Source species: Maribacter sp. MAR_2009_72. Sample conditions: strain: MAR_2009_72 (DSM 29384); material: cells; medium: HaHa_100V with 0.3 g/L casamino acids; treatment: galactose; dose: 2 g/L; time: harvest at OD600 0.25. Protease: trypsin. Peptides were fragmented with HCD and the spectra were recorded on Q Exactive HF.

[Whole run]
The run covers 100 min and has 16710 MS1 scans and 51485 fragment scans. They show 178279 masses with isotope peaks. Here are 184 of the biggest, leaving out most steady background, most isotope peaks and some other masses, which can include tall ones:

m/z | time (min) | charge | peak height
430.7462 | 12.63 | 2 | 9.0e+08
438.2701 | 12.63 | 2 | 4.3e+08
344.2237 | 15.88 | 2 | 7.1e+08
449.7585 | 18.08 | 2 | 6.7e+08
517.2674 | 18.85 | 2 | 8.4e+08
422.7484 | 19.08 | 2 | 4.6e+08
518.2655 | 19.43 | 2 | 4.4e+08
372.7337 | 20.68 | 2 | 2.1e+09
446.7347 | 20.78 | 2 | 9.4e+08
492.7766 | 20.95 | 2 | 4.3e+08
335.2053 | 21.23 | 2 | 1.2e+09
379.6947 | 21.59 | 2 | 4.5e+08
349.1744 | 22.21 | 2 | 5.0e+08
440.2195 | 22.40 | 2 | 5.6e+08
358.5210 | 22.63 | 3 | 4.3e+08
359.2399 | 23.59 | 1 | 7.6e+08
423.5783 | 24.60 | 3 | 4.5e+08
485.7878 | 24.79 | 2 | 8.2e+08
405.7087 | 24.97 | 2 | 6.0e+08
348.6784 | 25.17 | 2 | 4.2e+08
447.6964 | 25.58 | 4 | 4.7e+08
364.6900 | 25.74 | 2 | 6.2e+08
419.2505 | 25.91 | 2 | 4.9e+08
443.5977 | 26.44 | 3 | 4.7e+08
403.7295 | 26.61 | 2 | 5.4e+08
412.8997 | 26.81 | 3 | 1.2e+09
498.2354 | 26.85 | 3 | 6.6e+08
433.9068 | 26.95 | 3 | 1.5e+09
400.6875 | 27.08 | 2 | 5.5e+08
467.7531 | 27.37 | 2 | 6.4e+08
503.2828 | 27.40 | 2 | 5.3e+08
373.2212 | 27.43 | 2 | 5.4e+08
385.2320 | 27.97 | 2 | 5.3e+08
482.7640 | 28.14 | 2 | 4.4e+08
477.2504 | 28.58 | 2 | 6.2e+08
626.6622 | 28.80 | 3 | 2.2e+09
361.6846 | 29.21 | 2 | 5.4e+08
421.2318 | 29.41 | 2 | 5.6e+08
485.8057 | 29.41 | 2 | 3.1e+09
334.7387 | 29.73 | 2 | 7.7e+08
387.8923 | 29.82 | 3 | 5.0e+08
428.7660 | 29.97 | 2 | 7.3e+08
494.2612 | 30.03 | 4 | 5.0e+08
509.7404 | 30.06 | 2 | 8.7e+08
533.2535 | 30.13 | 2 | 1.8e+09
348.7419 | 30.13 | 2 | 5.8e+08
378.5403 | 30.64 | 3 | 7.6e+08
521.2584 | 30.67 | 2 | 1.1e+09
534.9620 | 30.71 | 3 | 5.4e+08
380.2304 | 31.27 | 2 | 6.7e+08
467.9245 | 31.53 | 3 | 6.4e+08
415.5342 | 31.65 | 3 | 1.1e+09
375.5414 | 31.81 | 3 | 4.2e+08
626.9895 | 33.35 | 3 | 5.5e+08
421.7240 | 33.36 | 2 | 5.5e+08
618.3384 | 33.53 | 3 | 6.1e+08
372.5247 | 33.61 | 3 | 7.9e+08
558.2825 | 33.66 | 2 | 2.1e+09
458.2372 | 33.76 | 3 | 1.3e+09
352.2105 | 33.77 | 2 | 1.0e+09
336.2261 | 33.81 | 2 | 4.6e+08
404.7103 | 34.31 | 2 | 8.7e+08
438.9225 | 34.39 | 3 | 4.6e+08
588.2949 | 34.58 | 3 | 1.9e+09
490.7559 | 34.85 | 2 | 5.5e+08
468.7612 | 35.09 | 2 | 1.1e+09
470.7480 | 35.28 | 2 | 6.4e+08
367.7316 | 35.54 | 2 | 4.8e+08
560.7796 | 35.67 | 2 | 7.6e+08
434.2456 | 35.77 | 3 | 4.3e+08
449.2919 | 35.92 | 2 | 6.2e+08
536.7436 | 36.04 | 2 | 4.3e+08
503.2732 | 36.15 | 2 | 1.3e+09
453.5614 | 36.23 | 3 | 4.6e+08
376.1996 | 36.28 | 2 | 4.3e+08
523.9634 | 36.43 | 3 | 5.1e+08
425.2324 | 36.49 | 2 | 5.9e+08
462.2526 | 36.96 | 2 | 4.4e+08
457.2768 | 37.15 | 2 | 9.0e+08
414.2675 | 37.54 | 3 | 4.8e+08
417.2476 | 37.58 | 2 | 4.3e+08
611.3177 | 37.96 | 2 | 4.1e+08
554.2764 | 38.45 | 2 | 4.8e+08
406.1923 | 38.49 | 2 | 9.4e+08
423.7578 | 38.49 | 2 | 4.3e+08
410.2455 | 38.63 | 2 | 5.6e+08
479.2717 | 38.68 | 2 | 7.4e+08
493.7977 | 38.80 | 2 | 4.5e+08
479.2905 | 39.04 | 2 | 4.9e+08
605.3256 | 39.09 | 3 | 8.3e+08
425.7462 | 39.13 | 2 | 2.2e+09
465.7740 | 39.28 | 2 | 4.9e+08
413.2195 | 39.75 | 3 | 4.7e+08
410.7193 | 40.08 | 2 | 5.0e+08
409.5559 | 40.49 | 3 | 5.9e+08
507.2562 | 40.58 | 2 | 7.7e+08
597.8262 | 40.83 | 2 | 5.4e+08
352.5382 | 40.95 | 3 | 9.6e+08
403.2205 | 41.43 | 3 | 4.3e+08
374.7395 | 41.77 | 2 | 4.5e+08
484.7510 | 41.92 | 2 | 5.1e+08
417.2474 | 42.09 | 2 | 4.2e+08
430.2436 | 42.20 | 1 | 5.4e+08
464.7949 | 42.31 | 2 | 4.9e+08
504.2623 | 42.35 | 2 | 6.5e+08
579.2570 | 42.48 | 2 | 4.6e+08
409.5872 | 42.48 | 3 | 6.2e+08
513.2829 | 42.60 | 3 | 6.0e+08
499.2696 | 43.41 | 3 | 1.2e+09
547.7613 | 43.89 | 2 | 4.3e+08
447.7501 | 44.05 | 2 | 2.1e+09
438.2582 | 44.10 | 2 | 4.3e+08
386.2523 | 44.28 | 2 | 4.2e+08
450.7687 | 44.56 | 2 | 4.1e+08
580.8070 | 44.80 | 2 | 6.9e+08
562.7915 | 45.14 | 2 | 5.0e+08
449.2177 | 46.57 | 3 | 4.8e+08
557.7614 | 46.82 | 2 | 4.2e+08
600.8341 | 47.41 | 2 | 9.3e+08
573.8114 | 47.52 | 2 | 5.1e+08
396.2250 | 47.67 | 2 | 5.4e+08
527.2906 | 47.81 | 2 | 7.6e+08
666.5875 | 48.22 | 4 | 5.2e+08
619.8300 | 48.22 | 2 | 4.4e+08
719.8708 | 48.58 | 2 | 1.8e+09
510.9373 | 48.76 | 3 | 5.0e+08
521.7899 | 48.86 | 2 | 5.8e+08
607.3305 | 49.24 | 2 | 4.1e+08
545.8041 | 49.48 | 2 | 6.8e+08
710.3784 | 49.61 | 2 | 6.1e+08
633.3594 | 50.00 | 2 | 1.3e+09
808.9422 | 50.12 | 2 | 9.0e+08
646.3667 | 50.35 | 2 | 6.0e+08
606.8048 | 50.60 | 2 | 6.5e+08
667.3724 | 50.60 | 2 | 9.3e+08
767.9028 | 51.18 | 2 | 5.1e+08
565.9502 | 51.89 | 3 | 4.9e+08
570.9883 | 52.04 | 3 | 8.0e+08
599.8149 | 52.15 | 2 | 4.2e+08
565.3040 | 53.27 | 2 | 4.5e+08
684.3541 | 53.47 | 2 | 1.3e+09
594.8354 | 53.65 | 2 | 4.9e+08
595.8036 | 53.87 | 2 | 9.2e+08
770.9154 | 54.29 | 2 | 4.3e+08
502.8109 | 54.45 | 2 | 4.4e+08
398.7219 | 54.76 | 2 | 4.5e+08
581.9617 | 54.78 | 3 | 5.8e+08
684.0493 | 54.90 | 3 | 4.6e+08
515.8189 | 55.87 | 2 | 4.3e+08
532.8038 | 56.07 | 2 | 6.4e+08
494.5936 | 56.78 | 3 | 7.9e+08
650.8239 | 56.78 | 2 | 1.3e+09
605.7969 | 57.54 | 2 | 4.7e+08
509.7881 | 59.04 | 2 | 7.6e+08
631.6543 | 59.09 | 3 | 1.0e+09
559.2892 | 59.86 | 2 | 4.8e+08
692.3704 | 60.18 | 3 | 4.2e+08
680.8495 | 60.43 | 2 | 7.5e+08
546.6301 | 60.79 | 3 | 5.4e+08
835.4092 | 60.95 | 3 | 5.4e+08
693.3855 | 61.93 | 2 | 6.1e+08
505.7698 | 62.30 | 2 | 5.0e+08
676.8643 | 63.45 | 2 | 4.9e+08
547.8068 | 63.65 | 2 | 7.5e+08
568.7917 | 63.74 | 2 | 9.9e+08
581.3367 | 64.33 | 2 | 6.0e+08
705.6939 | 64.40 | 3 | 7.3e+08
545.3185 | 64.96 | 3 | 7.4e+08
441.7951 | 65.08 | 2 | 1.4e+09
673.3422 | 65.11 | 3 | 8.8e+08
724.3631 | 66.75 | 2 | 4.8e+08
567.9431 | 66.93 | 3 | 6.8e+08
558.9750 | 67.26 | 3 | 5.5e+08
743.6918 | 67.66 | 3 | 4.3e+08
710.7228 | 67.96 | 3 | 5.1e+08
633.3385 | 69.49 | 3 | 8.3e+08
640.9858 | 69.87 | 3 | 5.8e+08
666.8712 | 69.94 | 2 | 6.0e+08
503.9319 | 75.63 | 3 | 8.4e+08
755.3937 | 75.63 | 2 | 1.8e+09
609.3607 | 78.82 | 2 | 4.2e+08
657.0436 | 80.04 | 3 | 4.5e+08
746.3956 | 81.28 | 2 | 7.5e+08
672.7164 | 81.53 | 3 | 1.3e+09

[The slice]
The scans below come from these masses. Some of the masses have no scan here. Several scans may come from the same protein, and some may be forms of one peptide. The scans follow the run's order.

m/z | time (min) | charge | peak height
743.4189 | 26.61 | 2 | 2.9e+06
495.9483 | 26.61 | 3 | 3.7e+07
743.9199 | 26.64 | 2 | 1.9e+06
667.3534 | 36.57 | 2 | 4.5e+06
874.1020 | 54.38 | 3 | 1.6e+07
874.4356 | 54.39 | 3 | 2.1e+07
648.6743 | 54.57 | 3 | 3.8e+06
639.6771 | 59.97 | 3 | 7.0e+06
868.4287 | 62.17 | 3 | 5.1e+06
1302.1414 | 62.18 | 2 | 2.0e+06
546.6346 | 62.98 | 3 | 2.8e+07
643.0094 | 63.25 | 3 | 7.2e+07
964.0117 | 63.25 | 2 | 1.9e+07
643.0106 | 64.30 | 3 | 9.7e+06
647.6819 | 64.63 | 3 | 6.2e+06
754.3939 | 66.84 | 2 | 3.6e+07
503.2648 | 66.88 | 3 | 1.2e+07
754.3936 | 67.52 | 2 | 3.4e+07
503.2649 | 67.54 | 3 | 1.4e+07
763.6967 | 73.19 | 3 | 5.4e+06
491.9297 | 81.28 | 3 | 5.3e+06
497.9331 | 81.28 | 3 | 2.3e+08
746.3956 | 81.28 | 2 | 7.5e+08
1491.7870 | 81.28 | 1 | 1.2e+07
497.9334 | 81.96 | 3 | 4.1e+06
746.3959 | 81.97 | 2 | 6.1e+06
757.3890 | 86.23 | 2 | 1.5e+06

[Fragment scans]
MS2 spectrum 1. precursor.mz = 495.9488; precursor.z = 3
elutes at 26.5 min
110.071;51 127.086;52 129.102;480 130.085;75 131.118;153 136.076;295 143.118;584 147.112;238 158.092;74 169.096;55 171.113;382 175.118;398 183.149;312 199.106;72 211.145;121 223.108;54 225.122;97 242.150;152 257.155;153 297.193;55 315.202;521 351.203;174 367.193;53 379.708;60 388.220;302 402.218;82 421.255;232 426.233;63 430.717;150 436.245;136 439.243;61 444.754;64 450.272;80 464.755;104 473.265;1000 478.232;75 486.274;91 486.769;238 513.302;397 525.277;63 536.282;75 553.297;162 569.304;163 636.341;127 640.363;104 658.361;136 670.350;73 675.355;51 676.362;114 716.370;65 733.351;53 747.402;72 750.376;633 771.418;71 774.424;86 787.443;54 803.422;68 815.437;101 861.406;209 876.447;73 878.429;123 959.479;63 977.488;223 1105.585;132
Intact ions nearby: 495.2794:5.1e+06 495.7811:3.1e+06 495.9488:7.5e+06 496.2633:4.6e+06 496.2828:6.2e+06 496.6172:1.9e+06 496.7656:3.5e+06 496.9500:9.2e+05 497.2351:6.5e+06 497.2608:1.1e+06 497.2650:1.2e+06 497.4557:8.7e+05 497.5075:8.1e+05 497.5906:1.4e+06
Annotation: 147.112 = y1 +K; 315.202 = y3 +PA; 513.302 = y5 +PT; 257.155 = y5^2; 676.362 = y6 +Y; 747.402 = y7 +A; 876.447 = y8 +E; 977.488 = y9 +T; 1105.585 = y10 +K; 553.297 = y10^2; 658.361 = y12^2 +PI; 439.243 = y12^3; 171.113 = b2 +VA; 129.102 = y1-H2O; 130.085 = y1-NH3; 297.193 = y3-H2O; 959.479 = y9-H2O; 143.118 = a2; 640.363 = int(PIKTEA); 136.076 = Y immonium
Peptide candidates:
#1 VAPIKTEAYPTPAK (99%)

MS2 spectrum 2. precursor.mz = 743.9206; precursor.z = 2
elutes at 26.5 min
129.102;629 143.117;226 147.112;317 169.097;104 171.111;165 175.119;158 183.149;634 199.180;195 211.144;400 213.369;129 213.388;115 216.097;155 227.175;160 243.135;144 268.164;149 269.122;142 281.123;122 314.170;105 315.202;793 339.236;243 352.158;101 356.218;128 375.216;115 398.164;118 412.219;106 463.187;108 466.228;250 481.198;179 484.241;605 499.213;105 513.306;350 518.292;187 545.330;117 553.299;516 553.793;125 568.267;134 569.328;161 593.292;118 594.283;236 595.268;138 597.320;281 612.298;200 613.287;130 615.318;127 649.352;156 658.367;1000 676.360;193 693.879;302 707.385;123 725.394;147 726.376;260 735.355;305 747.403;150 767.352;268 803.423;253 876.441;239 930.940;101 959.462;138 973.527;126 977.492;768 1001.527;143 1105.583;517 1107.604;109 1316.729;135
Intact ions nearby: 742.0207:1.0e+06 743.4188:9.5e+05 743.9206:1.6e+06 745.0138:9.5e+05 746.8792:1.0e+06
Annotation: 147.112 = y1 +K; 315.202 = y3 +PA; 513.306 = y5 +PT; 676.360 = y6 +Y; 747.403 = y7 +A; 876.441 = y8 +E; 977.492 = y9 +T; 1105.583 = y10 +K; 553.299 = y10^2; 658.367 = y12^2 +PI; 693.879 = y13^2 +A; 171.111 = b2 +VA; 268.164 = b3 +P; 973.527 = b9; 129.102 = y1-H2O; 649.352 = y12-H2O^2; 143.117 = a2; 339.236 = int(PIK); 569.328 = int(PIKTE)
Peptide candidates:
#1 VAPIKTEAYPTPAK picked at isotope +1 (99%)

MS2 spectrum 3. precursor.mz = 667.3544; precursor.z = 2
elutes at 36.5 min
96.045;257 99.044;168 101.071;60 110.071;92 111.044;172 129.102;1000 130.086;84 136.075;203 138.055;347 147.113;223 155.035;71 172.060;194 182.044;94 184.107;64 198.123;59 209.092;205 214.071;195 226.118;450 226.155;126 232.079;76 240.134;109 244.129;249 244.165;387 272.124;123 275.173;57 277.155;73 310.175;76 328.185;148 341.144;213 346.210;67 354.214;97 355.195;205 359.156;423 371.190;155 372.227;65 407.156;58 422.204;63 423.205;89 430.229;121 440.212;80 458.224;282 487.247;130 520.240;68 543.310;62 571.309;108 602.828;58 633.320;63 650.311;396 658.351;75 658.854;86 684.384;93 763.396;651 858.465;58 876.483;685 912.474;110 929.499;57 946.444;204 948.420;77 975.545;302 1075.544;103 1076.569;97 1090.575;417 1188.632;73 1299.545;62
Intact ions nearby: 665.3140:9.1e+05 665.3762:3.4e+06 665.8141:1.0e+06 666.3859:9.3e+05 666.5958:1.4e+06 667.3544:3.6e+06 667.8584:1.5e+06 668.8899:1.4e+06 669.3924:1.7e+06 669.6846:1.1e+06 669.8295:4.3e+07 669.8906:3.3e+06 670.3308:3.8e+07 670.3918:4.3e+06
Annotation: 147.113 = y1 +K; 244.165 = y2 +P; 372.227 = y3 +Q; 487.247 = y4 +D; 650.311 = y5 +Y; 763.396 = y6 +L; 876.483 = y7 +I; 975.545 = y8 +V; 1090.575 = y9 +D; 244.129 = b2 +DK; 359.156 = b3 +D; 458.224 = b4 +V; 571.309 = b5 +I; 684.384 = b6 +L; 129.102 = y1-H2O; 130.086 = y1-NH3; 226.155 = y2-H2O; 354.214 = y3-H2O; 355.195 = y3-NH3; 858.465 = y7-H2O; 430.229 = y7-NH3^2; 226.118 = b2-H2O; 341.144 = b3-H2O; 440.212 = b4-H2O; 277.155 = b5-H2O^2; 543.310 = a5; 658.351 = prec-H2O^2; 328.185 = int(DVI); 407.156 = int(YDQ); 520.240 = int(LYDQ); 101.071 = Q immonium; 136.075 = Y immonium; 658.854 = prec-H2O^2 M+1
Peptide candidates:
#1 DKDVILYDQPK (99%)

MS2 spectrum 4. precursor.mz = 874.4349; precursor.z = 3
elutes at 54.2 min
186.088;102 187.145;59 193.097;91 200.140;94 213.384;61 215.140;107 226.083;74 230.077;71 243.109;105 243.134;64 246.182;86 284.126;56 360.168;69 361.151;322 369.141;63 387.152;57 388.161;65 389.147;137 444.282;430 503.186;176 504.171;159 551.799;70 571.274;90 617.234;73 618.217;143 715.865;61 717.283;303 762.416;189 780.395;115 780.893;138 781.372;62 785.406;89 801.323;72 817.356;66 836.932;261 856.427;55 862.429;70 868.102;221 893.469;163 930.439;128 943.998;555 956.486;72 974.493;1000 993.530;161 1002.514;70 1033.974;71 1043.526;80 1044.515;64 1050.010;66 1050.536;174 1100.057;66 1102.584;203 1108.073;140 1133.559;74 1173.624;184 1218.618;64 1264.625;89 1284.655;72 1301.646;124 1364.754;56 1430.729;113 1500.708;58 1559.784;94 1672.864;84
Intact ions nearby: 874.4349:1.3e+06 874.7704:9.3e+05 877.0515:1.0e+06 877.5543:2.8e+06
Annotation: 246.182 = y2 +VK; 444.282 = y4 +PT; 762.416 = y7 +GNF; 974.493 = y9 +PD; 1102.584 = y10 +K; 551.799 = y10^2; 1173.624 = y11 +A; 1430.729 = y13 +EQ; 715.865 = y13^2; 1559.784 = y14 +E; 780.395 = y14^2; 1672.864 = y15 +I; 836.932 = y15^2; 893.469 = y16^2 +I; 943.998 = y17^2 +T; 993.530 = y18^2 +V; 1050.536 = y19^2 +N; 1108.073 = y20^2 +D; 186.088 = b2 +QG; 243.109 = b3 +G; 956.486 = y9-H2O; 1284.655 = y12-NH3; 226.083 = b3-NH3; 388.161 = b4-H2O; 389.147 = b4-NH3; 503.186 = b5-H2O; 504.171 = b5-NH3; 617.234 = b6-H2O; 618.217 = b6-NH3; 717.283 = b7-NH3; 817.356 = b8-H2O; 930.439 = b9-H2O; 1043.526 = b10-H2O; 1044.515 = b10-NH3; 1500.708 = b14-H2O; 868.102 = prec-H2O^3; 187.145 = int(TI-CO); 200.140 = int(AK); 215.140 = int(TI); 230.077 = int(DN); 243.134 = int(IE); 369.141 = int(EEQ-H2O); 387.152 = int(EEQ); 780.893 = y14^2 M+1
Peptide candidates:
#1 QGGYDNVTIIEEQAKPDGNFPTVK picked at isotope +1 (99%)

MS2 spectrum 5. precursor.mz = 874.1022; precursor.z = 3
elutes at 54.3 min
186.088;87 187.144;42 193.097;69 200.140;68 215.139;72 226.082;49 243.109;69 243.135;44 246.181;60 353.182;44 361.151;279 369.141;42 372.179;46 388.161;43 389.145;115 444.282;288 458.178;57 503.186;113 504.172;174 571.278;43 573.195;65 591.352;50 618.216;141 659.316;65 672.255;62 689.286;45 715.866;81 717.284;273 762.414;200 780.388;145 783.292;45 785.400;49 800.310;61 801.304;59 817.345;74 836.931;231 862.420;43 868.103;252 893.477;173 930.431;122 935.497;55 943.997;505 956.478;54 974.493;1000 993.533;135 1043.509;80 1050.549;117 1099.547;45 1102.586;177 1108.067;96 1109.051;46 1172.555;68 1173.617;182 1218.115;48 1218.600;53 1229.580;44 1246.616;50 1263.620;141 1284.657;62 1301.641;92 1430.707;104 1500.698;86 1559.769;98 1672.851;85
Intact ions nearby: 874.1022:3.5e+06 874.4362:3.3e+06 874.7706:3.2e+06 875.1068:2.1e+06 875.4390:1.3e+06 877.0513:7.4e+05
Annotation: 246.181 = y2 +VK; 444.282 = y4 +PT; 591.352 = y5 +F; 762.414 = y7 +GN; 974.493 = y9 +PD; 1102.586 = y10 +K; 1173.617 = y11 +A; 715.866 = y13^2 +EQ; 1559.769 = y14 +E; 780.388 = y14^2; 1672.851 = y15 +I; 836.931 = y15^2; 893.477 = y16^2 +I; 943.997 = y17^2 +T; 993.533 = y18^2 +V; 1050.549 = y19^2 +N; 1108.067 = y20^2 +D; 1218.115 = y22^2 +GY; 1246.616 = y23^2 +G; 186.088 = b2 +QG; 243.109 = b3 +G; 956.478 = y9-H2O; 1284.657 = y12-NH3; 1099.547 = y20-NH3^2; 226.082 = b3-NH3; 388.161 = b4-H2O; 389.145 = b4-NH3; 503.186 = b5-H2O; 504.172 = b5-NH3; 618.216 = b6-NH3; 717.284 = b7-NH3; 817.345 = b8-H2O; 930.431 = b9-H2O; 1043.509 = b10-H2O; 1172.555 = b11-H2O; 1500.698 = b14-H2O; 868.103 = prec-H2O^3; 187.144 = int(TI-CO); 200.140 = int(AK); 215.139 = int(TI); 243.135 = int(IE); 372.179 = int(IEE)
Peptide candidates:
#1 QGGYDNVTIIEEQAKPDGNFPTVK (99%)

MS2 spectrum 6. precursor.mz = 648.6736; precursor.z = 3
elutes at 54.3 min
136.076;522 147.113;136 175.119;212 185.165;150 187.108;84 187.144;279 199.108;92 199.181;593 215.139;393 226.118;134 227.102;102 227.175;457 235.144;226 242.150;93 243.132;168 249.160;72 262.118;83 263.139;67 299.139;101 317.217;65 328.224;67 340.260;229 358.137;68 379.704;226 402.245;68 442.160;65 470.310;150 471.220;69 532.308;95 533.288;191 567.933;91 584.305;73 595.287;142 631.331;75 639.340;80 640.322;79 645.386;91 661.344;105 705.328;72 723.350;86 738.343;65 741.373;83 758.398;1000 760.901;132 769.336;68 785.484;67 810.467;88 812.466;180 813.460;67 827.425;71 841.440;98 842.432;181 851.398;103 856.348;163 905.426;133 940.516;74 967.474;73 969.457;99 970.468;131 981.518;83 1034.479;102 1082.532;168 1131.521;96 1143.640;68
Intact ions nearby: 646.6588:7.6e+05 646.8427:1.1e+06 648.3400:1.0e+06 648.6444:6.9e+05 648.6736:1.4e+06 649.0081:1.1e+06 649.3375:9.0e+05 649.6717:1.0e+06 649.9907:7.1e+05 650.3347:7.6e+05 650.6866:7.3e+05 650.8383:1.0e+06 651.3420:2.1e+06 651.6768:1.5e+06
Annotation: 175.119 = y1 +R; 402.245 = y3 +QV; 533.288 = y4 +M; 661.344 = y5 +Q; 758.398 = y6 +P; 379.704 = y6^2; 905.426 = y7 +M[+15.9949]; 1034.479 = y8 +E; 227.175 = b2 +II; 340.260 = b3 +L; 810.467 = b7; 741.373 = y6-NH3; 841.440 = y7-CH4SO; 199.181 = a2; 358.137 = int(QND); 471.220 = int(IQND)
Peptide candidates:
#1 IILIQNDVEM[+15.9949]PQMQVR picked at isotope +1 (95%)

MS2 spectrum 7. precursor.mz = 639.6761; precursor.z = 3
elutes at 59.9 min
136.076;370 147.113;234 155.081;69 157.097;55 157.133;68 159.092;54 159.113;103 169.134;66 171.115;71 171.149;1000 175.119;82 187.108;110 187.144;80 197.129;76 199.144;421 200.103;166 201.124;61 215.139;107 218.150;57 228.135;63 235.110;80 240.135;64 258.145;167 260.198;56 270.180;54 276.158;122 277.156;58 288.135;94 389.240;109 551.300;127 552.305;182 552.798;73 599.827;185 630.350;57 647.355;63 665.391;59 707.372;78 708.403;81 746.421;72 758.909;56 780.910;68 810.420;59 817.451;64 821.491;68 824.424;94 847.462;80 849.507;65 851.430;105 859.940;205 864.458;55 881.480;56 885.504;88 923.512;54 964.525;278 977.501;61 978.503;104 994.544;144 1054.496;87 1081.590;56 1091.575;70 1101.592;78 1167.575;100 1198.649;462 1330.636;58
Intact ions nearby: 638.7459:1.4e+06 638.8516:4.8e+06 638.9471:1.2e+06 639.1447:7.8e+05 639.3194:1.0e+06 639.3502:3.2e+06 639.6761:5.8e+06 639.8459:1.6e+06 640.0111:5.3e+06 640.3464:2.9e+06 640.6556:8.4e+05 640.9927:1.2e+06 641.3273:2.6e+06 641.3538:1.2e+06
Annotation: 147.113 = y1 +K; 276.158 = y2 +E; 389.240 = y3 +L; 552.305 = y4 +Y; 665.391 = y5 +I; 849.507 = y7 +AL; 964.525 = y8 +D; 1101.592 = y9 +H; 551.300 = y9^2; 1198.649 = y10 +P; 599.827 = y10^2; 707.372 = y12^2 +TN; 780.910 = y13^2 +F; 824.424 = y14^2 +S; 859.940 = y15^2 +A; 199.144 = b2 +VV; 270.180 = b3 +A; 258.145 = y2-H2O; 851.430 = y15-NH3^2; 171.149 = a2; 171.115 = int(VA); 235.110 = int(SF); 277.156 = int(IY); 647.355 = int(PHDALI); 136.076 = Y immonium
Peptide candidates:
#1 VVASFTNPHDALIYLEK (99%)

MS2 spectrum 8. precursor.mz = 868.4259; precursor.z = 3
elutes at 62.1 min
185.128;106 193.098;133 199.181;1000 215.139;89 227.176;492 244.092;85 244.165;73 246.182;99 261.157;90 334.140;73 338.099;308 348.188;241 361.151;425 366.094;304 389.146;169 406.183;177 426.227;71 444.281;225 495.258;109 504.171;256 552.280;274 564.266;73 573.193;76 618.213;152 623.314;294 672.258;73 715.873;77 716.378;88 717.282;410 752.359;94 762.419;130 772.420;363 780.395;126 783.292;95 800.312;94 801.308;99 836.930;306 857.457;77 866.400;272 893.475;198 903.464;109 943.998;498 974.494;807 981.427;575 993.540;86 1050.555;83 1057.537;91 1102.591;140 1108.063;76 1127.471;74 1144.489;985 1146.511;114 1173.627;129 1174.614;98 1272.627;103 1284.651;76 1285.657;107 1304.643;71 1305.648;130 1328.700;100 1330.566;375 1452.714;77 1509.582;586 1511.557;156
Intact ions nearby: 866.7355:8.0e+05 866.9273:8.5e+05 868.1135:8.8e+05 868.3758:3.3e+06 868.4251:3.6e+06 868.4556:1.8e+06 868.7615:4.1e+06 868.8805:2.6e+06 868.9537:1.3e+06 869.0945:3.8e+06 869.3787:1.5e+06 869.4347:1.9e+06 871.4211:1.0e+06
Compared with scan 5, this peptide measures about 17.03 Da lighter. Shared peaks include scan 5's y13^2, y14^2, y15^2, y16^2, y17^2, y18^2, y19^2 and y20^2.
Annotation: 246.182 = y2 +VK; 444.281 = y4 +PT; 762.419 = y7 +GNF; 974.494 = y9 +PD; 1102.591 = y10 +K; 1173.627 = y11 +A; 715.873 = y13^2 +EQ; 780.395 = y14^2 +E; 836.930 = y15^2 +I; 893.475 = y16^2 +I; 943.998 = y17^2 +T; 993.540 = y18^2 +V; 1050.555 = y19^2 +N; 1108.063 = y20^2 +D; 389.146 = b4; 504.171 = b5 +D; 618.213 = b6 +N; 717.282 = b7 +V; 1284.651 = y12-NH3; 800.312 = b8-H2O; 801.308 = b8-NH3; 361.151 = a4; 716.378 = y13^2 M+1; 1285.657 = y12-NH3 M+1
Peptide candidates:
#1 [-17.0265]-QGGYDNVTIIEEQAKPDGNFPTVK (99%)

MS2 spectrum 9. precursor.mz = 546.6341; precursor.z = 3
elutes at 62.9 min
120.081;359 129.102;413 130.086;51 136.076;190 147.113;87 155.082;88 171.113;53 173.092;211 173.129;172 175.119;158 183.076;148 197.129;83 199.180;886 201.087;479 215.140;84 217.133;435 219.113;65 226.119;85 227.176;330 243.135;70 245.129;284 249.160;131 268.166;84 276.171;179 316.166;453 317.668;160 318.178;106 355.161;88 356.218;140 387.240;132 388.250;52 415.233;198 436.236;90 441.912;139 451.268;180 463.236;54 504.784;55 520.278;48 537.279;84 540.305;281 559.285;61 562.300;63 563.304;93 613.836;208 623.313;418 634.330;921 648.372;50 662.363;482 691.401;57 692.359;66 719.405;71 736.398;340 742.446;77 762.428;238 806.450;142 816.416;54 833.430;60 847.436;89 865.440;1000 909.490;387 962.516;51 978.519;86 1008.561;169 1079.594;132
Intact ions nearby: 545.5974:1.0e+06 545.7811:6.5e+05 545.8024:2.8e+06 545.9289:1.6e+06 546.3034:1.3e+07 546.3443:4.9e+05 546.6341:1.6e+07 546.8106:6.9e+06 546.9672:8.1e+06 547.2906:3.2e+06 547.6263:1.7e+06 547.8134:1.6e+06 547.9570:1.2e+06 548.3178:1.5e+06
Annotation: 175.119 = y1 +R; 436.236 = y4 +GFG; 537.279 = y5 +T; 634.330 = y6 +P; 317.668 = y6^2; 762.428 = y7 +K; 909.490 = y8 +F; 1008.561 = y9 +V; 504.784 = y9^2; 1079.594 = y10 +A; 540.305 = y10^2; 613.836 = y11^2 +F; 662.363 = y12^2 +P; 441.912 = y12^3; 201.087 = b2 +EA; 183.076 = b2-H2O; 173.092 = a2; 316.166 = int(PFA); 415.233 = int(PFAV); 562.300 = int(PFAVF); 120.081 = F immonium; 563.304 = int(PFAVF) M+1
Peptide candidates:
#1 EAIPFAVFKPTGFGR picked at isotope +1 (99%)

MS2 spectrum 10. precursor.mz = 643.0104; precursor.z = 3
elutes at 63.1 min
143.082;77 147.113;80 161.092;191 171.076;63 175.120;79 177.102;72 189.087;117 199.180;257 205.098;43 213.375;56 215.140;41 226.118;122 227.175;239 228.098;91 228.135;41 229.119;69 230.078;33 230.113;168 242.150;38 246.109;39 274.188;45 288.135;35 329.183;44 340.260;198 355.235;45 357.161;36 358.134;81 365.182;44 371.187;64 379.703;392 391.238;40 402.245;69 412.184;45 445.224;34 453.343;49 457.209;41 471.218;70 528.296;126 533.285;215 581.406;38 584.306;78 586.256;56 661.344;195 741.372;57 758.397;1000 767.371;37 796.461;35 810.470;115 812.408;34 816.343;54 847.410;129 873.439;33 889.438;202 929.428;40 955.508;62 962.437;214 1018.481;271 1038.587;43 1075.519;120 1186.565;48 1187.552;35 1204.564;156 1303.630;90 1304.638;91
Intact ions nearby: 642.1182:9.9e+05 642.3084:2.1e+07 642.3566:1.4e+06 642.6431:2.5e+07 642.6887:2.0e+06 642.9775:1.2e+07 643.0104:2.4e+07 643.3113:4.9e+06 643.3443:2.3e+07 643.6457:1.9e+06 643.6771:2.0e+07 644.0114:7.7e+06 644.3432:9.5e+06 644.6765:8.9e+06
Annotation: 175.120 = y1 +R; 274.188 = y2 +V; 402.245 = y3 +Q; 533.285 = y4 +M; 661.344 = y5 +Q; 758.397 = y6 +P; 379.703 = y6^2; 889.438 = y7 +M; 445.224 = y7^2; 1018.481 = y8 +E; 227.175 = b2 +II; 340.260 = b3 +L; 453.343 = b4 +I; 581.406 = b5 +Q; 810.470 = b7 +ND; 1038.587 = b9 +VE; 741.372 = y6-NH3; 371.187 = y6-NH3^2; 199.180 = a2; 226.118 = int(PQ); 228.135 = int(QV); 229.119 = int(VE); 230.078 = int(ND); 242.150 = int(IQ); 355.235 = int(LIQ); 357.161 = int(MPQ); 358.134 = int(QND); 457.209 = int(VEMP); 471.218 = int(IQND)
Peptide candidates:
#1 IILIQNDVEMPQMQVR (99%)
Probably co-isolated: TSGFTQVEIDGFDHMLK [z=3] - 147.113 = y1; 189.087 = b2; 246.109 = b3; 391.238 = y3; 528.296 = y4; 847.410 = y7; 962.437 = y8; 1075.519 = y9; 1204.564 = y10; 1303.630 = y11

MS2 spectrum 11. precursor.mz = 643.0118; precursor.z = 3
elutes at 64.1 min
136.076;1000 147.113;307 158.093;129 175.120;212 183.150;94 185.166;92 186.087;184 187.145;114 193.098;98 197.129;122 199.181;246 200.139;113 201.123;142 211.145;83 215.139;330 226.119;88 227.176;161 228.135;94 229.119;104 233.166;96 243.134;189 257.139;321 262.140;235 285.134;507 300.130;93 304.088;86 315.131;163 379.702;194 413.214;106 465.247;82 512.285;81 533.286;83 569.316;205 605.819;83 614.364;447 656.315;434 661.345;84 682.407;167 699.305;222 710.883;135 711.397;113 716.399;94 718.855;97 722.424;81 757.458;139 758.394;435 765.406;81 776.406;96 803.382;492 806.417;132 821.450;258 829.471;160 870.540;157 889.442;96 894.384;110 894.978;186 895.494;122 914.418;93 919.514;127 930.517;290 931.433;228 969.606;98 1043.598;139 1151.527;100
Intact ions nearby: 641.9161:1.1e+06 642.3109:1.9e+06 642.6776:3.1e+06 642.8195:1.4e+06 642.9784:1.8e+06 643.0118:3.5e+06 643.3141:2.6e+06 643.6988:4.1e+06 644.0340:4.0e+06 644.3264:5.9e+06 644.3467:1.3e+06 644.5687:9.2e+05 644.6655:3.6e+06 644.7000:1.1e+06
The same precursor as scan 10. Recurring here: scan 10's b2, y1, y4, y5, y6, y6^2 and y7.
Annotation: 175.120 = y1 +R; 533.286 = y4 +MQV; 661.345 = y5 +Q; 758.394 = y6 +P; 379.702 = y6^2; 889.442 = y7 +M; 227.176 = b2 +II; 158.093 = y1-NH3; 199.181 = a2
Peptide candidates:
#1 IILIQNDVEMPQMQVR (90%)
#2 HFIGEDIRLEPIMLDK picked at isotope +1 (5%)
Probably co-isolated: NANIVYTGYQFGNYFR [z=3] - 186.087 = b2; 300.130 = b3; 413.214 = b4; 512.285 = b5; 656.315 = y5; 803.382 = y6; 1151.527 = y9

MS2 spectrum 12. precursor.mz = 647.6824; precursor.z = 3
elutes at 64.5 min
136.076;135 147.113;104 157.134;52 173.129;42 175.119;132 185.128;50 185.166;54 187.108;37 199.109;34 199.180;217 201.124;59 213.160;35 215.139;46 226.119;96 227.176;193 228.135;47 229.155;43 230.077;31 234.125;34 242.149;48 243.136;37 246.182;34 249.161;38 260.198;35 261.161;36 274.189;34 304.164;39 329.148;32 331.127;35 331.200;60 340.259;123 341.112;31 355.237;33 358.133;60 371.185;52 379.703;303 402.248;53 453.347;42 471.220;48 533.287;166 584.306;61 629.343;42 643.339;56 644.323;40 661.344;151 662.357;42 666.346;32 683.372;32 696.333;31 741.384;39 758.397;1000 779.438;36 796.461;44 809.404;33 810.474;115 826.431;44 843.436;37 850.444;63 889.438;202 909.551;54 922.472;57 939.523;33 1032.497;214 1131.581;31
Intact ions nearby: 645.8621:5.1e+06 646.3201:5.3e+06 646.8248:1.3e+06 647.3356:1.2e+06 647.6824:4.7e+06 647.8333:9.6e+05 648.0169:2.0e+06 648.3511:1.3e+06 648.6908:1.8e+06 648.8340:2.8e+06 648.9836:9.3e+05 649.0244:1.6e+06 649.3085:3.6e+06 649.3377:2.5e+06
Compared with scan 11, the neutral mass is about 14.01 Da heavier. Shared peaks include that scan's b2, y1, y4, y5, y6, y6^2 and y7.
Annotation: 175.119 = y1 +R; 274.189 = y2 +V; 402.248 = y3 +Q; 533.287 = y4 +M; 661.344 = y5 +Q; 758.397 = y6 +P; 379.703 = y6^2; 889.438 = y7 +M; 1032.497 = y8 +E[+14.0157]; 227.176 = b2 +II; 340.259 = b3 +L; 453.347 = b4 +I; 810.474 = b7 +QND; 909.551 = b8 +V; 644.323 = y5-NH3; 371.185 = y6-NH3^2; 199.180 = a2; 215.139 = int(VE[+14.0157]-CO); 226.119 = int(PQ); 228.135 = int(QV); 230.077 = int(ND); 242.149 = int(IQ); 243.136 = int(VE[+14.0157]); 329.148 = int(NDV); 355.237 = int(LIQ); 358.133 = int(QND); 471.220 = int(IQND)
Peptide candidates:
#1 IILIQNDVE[+14.0157]MPQMQVR (90%)

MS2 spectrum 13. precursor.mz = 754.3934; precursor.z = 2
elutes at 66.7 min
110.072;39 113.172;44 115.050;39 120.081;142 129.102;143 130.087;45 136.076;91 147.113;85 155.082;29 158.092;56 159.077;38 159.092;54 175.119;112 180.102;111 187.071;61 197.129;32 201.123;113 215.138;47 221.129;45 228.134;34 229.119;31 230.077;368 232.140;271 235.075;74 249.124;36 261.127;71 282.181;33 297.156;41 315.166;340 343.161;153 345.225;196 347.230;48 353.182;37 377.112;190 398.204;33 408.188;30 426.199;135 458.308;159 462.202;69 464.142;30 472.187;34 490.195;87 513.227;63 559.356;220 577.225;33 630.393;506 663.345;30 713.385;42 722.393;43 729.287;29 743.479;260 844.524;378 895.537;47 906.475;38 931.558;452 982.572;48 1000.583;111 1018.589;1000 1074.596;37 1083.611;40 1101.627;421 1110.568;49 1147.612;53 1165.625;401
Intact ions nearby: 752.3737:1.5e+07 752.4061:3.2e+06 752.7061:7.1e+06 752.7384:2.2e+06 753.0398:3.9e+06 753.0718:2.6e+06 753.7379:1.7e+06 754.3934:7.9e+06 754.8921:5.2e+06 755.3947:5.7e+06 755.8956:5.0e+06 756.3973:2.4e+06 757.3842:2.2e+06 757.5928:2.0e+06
Annotation: 175.119 = y1 +R; 232.140 = y2 +G; 345.225 = y3 +L; 458.308 = y4 +L; 559.356 = y5 +T; 630.393 = y6 +A; 743.479 = y7 +I; 844.524 = y8 +T; 931.558 = y9 +S; 1018.589 = y10 +S; 1165.625 = y11 +M[+15.9949]; 115.050 = b2 +GG; 230.077 = b3 +D; 343.161 = b4 +I; 490.195 = b5 +M[+15.9949]; 577.225 = b6 +S; 158.092 = y1-NH3; 1000.583 = y10-H2O; 1101.627 = y11-CH4SO; 1147.612 = y11-H2O; 426.199 = b5-CH4SO; 472.187 = b5-H2O; 513.227 = b6-CH4SO; 315.166 = a4; 462.202 = a5; 722.393 = prec-CH4SO^2; 197.129 = int(TI-H2O); 201.123 = int(DI-CO); 215.138 = int(TI); 229.119 = int(DI); 235.075 = int(M[+15.9949]S); 261.127 = int(IM[+15.9949])
Peptide candidates:
#1 GGDIM[+15.9949]SSTIATLLGR (99%)

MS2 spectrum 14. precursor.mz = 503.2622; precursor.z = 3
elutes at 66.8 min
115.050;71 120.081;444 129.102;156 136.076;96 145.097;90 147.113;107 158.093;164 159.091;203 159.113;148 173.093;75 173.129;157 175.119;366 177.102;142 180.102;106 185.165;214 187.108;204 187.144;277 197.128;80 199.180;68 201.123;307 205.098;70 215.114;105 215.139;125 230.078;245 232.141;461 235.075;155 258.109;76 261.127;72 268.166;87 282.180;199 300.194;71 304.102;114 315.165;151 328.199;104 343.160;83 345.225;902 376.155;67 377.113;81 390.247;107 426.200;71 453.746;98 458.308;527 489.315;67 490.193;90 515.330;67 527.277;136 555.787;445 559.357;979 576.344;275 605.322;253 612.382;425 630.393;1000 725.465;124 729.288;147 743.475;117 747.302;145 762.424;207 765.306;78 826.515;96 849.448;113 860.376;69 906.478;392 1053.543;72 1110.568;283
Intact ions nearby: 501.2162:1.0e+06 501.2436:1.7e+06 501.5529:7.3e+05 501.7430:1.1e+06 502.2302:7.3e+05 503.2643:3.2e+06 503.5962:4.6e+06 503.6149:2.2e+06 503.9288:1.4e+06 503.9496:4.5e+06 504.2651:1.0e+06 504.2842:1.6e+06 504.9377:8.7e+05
The same neutral mass as scan 13, at another charge and at about the same time. Recurring here: that scan's b5, y1, y2, y3, y4, y5, y6 and y7.
Annotation: 175.119 = y1 +R; 232.141 = y2 +G; 345.225 = y3 +L; 458.308 = y4 +L; 559.357 = y5 +T; 630.393 = y6 +A; 743.475 = y7 +I; 115.050 = b2 +GG; 230.078 = b3 +D; 343.160 = b4 +I; 490.193 = b5 +M[+15.9949]; 765.306 = b8 +SST; 158.093 = y1-NH3; 215.114 = y2-NH3; 328.199 = y3-NH3; 612.382 = y6-H2O; 725.465 = y7-H2O; 826.515 = y8-H2O; 426.200 = b5-CH4SO; 747.302 = b8-H2O; 860.376 = b9-H2O; 315.165 = a4; 145.097 = int(AT-CO); 173.093 = int(AT); 187.144 = int(TI-CO); 197.128 = int(TI-H2O); 215.139 = int(TI); 235.075 = int(M[+15.9949]S); 261.127 = int(IM[+15.9949]); 376.155 = int(DIM[+15.9949])
Peptide candidates:
#1 GGDIM[+15.9949]SSTIATLLGR (99%)
Probably co-isolated: VSLVGFGSWSVSKR [z=3] - 187.108 = b2; 300.194 = b3; 390.247 = y3; 489.315 = y4; 576.344 = y5; 762.424 = y6; 906.478 = y8; 1053.543 = y9; 1110.568 = y10

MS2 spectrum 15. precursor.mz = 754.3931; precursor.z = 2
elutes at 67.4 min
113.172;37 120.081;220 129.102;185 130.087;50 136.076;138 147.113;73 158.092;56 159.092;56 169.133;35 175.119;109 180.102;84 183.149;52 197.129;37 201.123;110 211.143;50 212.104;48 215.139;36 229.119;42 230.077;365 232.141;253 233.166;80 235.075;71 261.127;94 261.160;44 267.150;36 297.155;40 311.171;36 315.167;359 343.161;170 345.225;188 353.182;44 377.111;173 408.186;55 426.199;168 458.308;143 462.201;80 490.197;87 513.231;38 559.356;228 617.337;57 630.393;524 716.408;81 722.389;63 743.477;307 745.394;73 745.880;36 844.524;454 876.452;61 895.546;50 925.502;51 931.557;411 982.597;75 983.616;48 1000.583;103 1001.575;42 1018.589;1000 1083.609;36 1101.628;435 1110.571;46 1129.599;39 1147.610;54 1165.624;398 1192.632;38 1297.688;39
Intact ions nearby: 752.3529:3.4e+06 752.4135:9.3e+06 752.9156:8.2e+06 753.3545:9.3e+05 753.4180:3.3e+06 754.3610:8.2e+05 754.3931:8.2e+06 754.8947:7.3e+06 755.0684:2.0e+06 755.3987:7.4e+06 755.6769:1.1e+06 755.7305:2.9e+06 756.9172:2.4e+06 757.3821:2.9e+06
Same precursor as scan 13. Shared peaks include scan 13's y4, y5, y6, y7, y8, y9, y10 and y11.
Annotation: 175.119 = y1 +R; 232.141 = y2 +G; 345.225 = y3 +L; 458.308 = y4 +L; 559.356 = y5 +T; 630.393 = y6 +A; 743.477 = y7 +I; 844.524 = y8 +T; 931.557 = y9 +S; 1018.589 = y10 +S; 1165.624 = y11 +M[+15.9949]; 230.077 = b3 +GGD; 343.161 = b4 +I; 490.197 = b5 +M[+15.9949]; 158.092 = y1-NH3; 1000.583 = y10-H2O; 1101.628 = y11-CH4SO; 1147.610 = y11-H2O; 426.199 = b5-CH4SO; 513.231 = b6-CH4SO; 315.167 = a4; 462.201 = a5; 722.389 = prec-CH4SO^2; 745.394 = prec-H2O^2; 745.880 = prec-NH3^2; 197.129 = int(TI-H2O); 201.123 = int(DI-CO); 215.139 = int(TI); 229.119 = int(DI); 235.075 = int(M[+15.9949]S); 261.127 = int(IM[+15.9949])
Peptide candidates:
#1 GGDIM[+15.9949]SSTIATLLGR (99%)

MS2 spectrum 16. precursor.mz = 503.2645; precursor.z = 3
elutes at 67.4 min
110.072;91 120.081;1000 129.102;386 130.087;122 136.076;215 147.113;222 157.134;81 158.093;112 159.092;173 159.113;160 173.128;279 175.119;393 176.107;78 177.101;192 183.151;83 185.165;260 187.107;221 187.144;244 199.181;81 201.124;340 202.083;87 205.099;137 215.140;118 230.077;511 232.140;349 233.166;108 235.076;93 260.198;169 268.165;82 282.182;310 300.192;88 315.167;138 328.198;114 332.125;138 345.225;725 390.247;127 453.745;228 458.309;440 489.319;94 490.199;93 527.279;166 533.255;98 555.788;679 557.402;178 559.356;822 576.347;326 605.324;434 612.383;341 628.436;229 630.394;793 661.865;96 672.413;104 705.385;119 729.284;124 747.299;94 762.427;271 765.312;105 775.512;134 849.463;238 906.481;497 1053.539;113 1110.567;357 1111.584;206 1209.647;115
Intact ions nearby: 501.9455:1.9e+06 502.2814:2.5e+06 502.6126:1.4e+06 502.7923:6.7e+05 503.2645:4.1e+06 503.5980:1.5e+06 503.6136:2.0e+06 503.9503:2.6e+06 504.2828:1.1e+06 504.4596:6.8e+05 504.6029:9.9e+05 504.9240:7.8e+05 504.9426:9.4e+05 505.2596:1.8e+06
The same neutral mass as scan 15, in a different charge state and at about the same time. The peaks in common include scan 15's b3, b5, y1, y2, y3, y4, y5 and y6.
Annotation: 175.119 = y1 +R; 232.140 = y2 +G; 345.225 = y3 +L; 458.309 = y4 +L; 559.356 = y5 +T; 630.394 = y6 +A; 230.077 = b3 +GGD; 490.199 = b5 +IM[+15.9949]; 765.312 = b8 +SST; 158.093 = y1-NH3; 328.198 = y3-NH3; 612.383 = y6-H2O; 747.299 = b8-H2O; 202.083 = a3
Peptide candidates:
#1 GGDIM[+15.9949]SSTIATLLGR (99%)
Probably co-isolated: VSLVGFGSWSVSKR [z=3] - 187.107 = b2; 300.192 = b3; 390.247 = y3; 489.319 = y4; 576.347 = y5; 762.427 = y6; 849.463 = y7; 906.481 = y8; 1110.567 = y10

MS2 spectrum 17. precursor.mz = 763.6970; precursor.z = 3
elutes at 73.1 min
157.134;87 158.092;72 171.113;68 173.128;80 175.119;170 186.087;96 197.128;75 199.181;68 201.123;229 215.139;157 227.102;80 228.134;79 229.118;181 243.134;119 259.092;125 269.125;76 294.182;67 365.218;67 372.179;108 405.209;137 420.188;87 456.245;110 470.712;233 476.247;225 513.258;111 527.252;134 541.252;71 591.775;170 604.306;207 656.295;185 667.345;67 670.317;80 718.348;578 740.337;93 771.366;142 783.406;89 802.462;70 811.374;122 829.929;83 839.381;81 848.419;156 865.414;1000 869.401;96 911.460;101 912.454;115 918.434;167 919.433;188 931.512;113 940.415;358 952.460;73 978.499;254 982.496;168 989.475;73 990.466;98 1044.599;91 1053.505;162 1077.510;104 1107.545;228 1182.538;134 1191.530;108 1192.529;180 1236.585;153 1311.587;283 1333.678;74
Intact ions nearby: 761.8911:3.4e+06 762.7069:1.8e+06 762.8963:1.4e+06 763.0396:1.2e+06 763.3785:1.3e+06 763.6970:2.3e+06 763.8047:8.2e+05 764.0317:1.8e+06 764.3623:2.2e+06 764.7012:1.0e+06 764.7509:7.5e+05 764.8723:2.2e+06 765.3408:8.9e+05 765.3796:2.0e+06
Annotation: 175.119 = y1 +R; 405.209 = y3 +TE; 476.247 = y4 +A; 604.306 = y5 +Q; 718.348 = y6 +N; 865.414 = y7 +F; 978.499 = y8 +I; 1107.545 = y9 +E; 1236.585 = y10 +E; 740.337 = b6; 811.374 = b7 +A; 940.415 = b8 +E; 470.712 = b8^2; 1053.505 = b9 +I; 527.252 = b9^2; 1182.538 = b10 +E; 591.775 = b10^2; 1311.587 = b11 +E; 656.295 = b11^2; 158.092 = y1-NH3; 171.113 = a2; 215.139 = int(EI-CO); 227.102 = int(PE); 243.134 = int(EI); 259.092 = int(EE); 372.179 = int(EIE)
Peptide candidates:
#1 TPEQHFAEIEEIFNQATER (99%)

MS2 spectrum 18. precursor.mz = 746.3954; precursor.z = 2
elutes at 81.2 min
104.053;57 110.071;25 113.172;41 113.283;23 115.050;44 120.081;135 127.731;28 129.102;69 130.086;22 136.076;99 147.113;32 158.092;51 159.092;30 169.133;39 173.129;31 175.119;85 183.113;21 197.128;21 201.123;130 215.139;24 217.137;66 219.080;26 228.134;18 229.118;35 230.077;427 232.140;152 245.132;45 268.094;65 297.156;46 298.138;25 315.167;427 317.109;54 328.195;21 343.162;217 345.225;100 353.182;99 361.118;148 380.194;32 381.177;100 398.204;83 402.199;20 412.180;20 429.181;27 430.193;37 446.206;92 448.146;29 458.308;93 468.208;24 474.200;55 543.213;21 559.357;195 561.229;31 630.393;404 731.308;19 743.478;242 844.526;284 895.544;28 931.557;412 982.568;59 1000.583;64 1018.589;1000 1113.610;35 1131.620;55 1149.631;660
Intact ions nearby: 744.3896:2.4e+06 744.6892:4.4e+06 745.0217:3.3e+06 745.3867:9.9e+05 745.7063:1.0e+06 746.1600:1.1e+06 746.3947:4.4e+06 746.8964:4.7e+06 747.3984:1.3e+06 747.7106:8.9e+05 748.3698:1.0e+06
Relative to scan 14, this peptide measures about 15.99 Da lighter. Recurring here: scan 14's b4, y1, y2, y3, y4, y5, y6 and y7. Moved by the same mass: that scan's b5 to 474.200.
Annotation: 175.119 = y1 +R; 232.140 = y2 +G; 345.225 = y3 +L; 458.308 = y4 +L; 559.357 = y5 +T; 630.393 = y6 +A; 743.478 = y7 +I; 844.526 = y8 +T; 931.557 = y9 +S; 1018.589 = y10 +S; 1149.631 = y11 +M; 115.050 = b2 +GG; 230.077 = b3 +D; 343.162 = b4 +I; 474.200 = b5 +M; 561.229 = b6 +S; 158.092 = y1-NH3; 328.195 = y3-NH3; 1000.583 = y10-H2O; 1131.620 = y11-H2O; 731.308 = b8-H2O; 315.167 = a4; 446.206 = a5; 197.128 = int(TI-H2O); 201.123 = int(DI-CO); 215.139 = int(TI); 217.137 = int(IM-CO); 219.080 = int(MS); 229.118 = int(DI); 245.132 = int(IM); 104.053 = M immonium
Peptide candidates:
#1 GGDIMSSTIATLLGR (99%)

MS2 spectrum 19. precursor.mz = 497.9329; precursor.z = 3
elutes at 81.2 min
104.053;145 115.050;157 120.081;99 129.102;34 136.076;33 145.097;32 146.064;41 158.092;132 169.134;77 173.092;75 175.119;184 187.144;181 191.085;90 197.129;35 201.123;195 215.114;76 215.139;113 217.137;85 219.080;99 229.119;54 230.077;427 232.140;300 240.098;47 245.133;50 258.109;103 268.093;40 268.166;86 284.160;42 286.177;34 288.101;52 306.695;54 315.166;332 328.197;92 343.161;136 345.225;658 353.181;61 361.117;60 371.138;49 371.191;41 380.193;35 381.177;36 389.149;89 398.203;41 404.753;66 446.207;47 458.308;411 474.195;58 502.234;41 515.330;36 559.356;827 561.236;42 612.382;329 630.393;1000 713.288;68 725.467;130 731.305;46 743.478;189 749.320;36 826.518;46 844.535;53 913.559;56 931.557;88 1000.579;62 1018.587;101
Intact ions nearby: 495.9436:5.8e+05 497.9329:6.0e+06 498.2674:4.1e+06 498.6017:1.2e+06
The same neutral mass as scan 18, in a different charge state and at about the same time. The peaks in common include that scan's y2, y3, y4, y5, y6, y7, y9 and y10.
Annotation: 175.119 = y1 +R; 232.140 = y2 +G; 345.225 = y3 +L; 458.308 = y4 +L; 559.356 = y5 +T; 630.393 = y6 +A; 743.478 = y7 +I; 931.557 = y9 +ST; 1018.587 = y10 +S; 115.050 = b2 +GG; 230.077 = b3 +D; 343.161 = b4 +I; 561.236 = b6 +MS; 749.320 = b8 +ST; 158.092 = y1-NH3; 215.114 = y2-NH3; 328.197 = y3-NH3; 612.382 = y6-H2O; 306.695 = y6-H2O^2; 725.467 = y7-H2O; 826.518 = y8-H2O; 1000.579 = y10-H2O; 731.305 = b8-H2O; 315.166 = a4; 145.097 = int(AT-CO); 173.092 = int(AT); 187.144 = int(TI-CO); 191.085 = int(MS-CO); 197.129 = int(TI-H2O); 201.123 = int(DI-CO); 215.139 = int(TI); 217.137 = int(IM-CO); 219.080 = int(MS); 229.119 = int(DI); 245.133 = int(IM); 268.166 = int(TIA-H2O); 286.177 = int(TIA); 104.053 = M immonium
Peptide candidates:
#1 GGDIMSSTIATLLGR (99%)

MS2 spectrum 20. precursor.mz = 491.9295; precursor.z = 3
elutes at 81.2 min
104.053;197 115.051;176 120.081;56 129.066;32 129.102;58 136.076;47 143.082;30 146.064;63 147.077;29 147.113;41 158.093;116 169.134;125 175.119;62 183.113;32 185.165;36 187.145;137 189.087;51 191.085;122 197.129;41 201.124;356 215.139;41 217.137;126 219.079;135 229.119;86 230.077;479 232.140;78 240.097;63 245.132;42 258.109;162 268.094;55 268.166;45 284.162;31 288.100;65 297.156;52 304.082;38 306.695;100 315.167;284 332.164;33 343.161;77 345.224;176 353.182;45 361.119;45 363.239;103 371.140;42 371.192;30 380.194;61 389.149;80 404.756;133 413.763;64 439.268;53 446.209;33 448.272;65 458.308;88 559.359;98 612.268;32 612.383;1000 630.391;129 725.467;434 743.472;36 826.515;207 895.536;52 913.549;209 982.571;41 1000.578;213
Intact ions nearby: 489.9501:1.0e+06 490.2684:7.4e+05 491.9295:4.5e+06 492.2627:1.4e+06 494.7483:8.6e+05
Annotation: nothing assigned
Peptide candidates: unassigned

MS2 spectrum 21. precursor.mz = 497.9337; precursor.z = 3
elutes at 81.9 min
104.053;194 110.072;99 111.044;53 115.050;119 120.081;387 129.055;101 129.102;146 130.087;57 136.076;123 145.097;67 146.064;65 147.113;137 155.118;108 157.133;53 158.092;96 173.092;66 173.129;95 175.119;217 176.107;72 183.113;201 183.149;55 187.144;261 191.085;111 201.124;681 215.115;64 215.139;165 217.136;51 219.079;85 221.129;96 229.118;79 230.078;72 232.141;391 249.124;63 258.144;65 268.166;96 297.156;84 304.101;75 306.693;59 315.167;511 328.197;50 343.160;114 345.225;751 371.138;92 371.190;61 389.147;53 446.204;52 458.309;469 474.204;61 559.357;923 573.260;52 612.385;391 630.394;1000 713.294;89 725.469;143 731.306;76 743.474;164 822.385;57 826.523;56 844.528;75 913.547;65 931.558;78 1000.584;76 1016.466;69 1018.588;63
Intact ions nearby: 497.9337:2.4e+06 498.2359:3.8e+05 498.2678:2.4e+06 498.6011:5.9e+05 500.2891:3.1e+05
The same precursor as scan 19. Recurring here: scan 19's y2, y3, y4, y5, y6, y7, y9 and y10.
Annotation: 175.119 = y1 +R; 232.141 = y2 +G; 345.225 = y3 +L; 458.309 = y4 +L; 559.357 = y5 +T; 630.394 = y6 +A; 743.474 = y7 +I; 844.528 = y8 +T; 931.558 = y9 +S; 1018.588 = y10 +S; 115.050 = b2 +GG; 230.078 = b3 +D; 343.160 = b4 +I; 474.204 = b5 +M; 158.092 = y1-NH3; 215.115 = y2-NH3; 328.197 = y3-NH3; 612.385 = y6-H2O; 306.693 = y6-H2O^2; 725.469 = y7-H2O; 826.523 = y8-H2O; 913.547 = y9-H2O; 1000.584 = y10-H2O; 731.306 = b8-H2O; 1016.466 = b11-H2O; 315.167 = a4; 446.204 = a5; 145.097 = int(AT-CO); 173.092 = int(AT); 187.144 = int(TI-CO); 191.085 = int(MS-CO); 201.124 = int(DI-CO); 215.139 = int(TI); 219.079 = int(MS); 229.118 = int(DI); 104.053 = M immonium
Peptide candidates:
#1 GGDIMSSTIATLLGR (99%)

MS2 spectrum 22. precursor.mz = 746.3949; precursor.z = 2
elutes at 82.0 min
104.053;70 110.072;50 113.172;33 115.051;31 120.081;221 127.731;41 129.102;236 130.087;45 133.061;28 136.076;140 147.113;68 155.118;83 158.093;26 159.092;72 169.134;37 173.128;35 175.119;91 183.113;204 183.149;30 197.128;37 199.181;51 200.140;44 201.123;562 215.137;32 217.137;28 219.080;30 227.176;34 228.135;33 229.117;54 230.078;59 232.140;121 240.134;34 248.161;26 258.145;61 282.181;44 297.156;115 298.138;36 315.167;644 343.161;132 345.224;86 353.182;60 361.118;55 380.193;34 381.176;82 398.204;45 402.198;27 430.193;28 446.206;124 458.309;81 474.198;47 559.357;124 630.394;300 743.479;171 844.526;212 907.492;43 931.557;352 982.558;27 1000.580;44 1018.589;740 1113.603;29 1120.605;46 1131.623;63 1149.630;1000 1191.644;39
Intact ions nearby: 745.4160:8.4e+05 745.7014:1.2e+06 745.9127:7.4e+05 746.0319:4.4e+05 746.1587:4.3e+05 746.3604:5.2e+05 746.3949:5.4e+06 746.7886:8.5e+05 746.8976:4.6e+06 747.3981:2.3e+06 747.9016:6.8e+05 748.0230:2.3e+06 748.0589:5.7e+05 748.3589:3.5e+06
Same precursor as scan 18. The peaks in common include that scan's y4, y5, y6, y7, y8, y9, y10 and y11.
Annotation: 175.119 = y1 +R; 232.140 = y2 +G; 345.224 = y3 +L; 458.309 = y4 +L; 559.357 = y5 +T; 630.394 = y6 +A; 743.479 = y7 +I; 844.526 = y8 +T; 931.557 = y9 +S; 1018.589 = y10 +S; 1149.630 = y11 +M; 115.051 = b2 +GG; 230.078 = b3 +D; 343.161 = b4 +I; 474.198 = b5 +M; 158.093 = y1-NH3; 1000.580 = y10-H2O; 1131.623 = y11-H2O; 315.167 = a4; 446.206 = a5; 197.128 = int(TI-H2O); 199.181 = int(LL-CO); 201.123 = int(DI-CO); 215.137 = int(TI); 219.080 = int(MS); 227.176 = int(LL); 229.117 = int(DI); 104.053 = M immonium
Peptide candidates:
#1 GGDIMSSTIATLLGR (99%)

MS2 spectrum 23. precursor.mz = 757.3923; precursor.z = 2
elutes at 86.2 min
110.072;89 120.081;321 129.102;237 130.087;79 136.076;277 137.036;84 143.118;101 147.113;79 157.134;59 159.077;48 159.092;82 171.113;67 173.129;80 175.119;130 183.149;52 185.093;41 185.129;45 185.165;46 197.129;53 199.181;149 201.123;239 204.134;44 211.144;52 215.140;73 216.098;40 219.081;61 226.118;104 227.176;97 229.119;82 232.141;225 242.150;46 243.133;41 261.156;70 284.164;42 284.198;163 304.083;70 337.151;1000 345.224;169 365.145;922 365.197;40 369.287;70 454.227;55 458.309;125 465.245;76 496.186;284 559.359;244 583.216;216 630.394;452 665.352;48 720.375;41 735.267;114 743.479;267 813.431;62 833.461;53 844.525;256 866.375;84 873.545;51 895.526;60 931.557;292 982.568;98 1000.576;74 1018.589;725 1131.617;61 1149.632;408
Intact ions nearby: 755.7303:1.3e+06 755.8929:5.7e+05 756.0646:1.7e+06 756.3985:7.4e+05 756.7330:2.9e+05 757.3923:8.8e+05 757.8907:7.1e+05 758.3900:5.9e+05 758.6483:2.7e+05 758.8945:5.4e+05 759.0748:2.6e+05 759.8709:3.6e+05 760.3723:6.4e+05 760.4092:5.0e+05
Relative to scan 21, this peptide measures about 21.99 Da heavier. The peaks in common include that scan's y3, y4, y5, y6, y7, y8, y9 and y10. Shifted by that mass: that scan's b4 to 365.145, b5 to 496.186.
Annotation: 175.119 = y1 +R; 232.141 = y2 +G; 345.224 = y3 +L; 458.309 = y4 +L; 559.359 = y5 +T; 630.394 = y6 +A; 743.479 = y7 +I; 844.525 = y8 +T; 931.557 = y9 +S; 1018.589 = y10 +S; 1149.632 = y11 +M; 365.145 = b4; 496.186 = b5 +M; 583.216 = b6 +S; 1000.576 = y10-H2O; 1131.617 = y11-H2O; 866.375 = b9-H2O; 337.151 = a4; 143.118 = int(LG-CO); 157.134 = int(IA-CO); 171.113 = int(LG); 185.129 = int(IA); 197.129 = int(TI-H2O); 199.181 = int(LL-CO); 215.140 = int(TI); 219.081 = int(MS); 227.176 = int(LL); 284.198 = int(LLG)
Peptide candidates:
#1 GGDIMSSTIATLLGR plus a sodium ion in place of a proton (+21.982 Da), site not determined (90%)

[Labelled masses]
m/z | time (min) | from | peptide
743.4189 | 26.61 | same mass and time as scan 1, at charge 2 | VAPIKTEAYPTPAK
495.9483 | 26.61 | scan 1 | VAPIKTEAYPTPAK
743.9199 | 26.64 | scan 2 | VAPIKTEAYPTPAK picked at isotope +1
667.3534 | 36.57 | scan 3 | DKDVILYDQPK
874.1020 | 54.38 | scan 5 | QGGYDNVTIIEEQAKPDGNFPTVK
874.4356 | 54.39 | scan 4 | QGGYDNVTIIEEQAKPDGNFPTVK picked at isotope +1
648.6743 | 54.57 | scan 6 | IILIQNDVEM[+15.9949]PQMQVR picked at isotope +1
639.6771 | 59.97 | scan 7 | VVASFTNPHDALIYLEK
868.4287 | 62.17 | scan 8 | [-17.0265]-QGGYDNVTIIEEQAKPDGNFPTVK
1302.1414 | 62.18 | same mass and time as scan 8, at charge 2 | [-17.0265]-QGGYDNVTIIEEQAKPDGNFPTVK
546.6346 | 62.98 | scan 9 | EAIPFAVFKPTGFGR picked at isotope +1
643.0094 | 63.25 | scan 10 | IILIQNDVEMPQMQVR
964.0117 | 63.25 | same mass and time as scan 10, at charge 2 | IILIQNDVEMPQMQVR
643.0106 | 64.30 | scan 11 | IILIQNDVEMPQMQVR
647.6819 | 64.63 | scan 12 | IILIQNDVE[+14.0157]MPQMQVR
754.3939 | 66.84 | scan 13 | GGDIM[+15.9949]SSTIATLLGR
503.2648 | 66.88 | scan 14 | GGDIM[+15.9949]SSTIATLLGR
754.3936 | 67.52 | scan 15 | GGDIM[+15.9949]SSTIATLLGR
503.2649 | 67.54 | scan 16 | GGDIM[+15.9949]SSTIATLLGR
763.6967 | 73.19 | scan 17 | TPEQHFAEIEEIFNQATER
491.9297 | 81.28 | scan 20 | unknown
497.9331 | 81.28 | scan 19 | GGDIMSSTIATLLGR
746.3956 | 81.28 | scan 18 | GGDIMSSTIATLLGR
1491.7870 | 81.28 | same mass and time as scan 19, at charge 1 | GGDIMSSTIATLLGR
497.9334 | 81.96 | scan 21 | GGDIMSSTIATLLGR
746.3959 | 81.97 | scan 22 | GGDIMSSTIATLLGR
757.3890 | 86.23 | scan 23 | GGDIMSSTIATLLGR plus a sodium ion in place of a proton (+21.982 Da), site not determined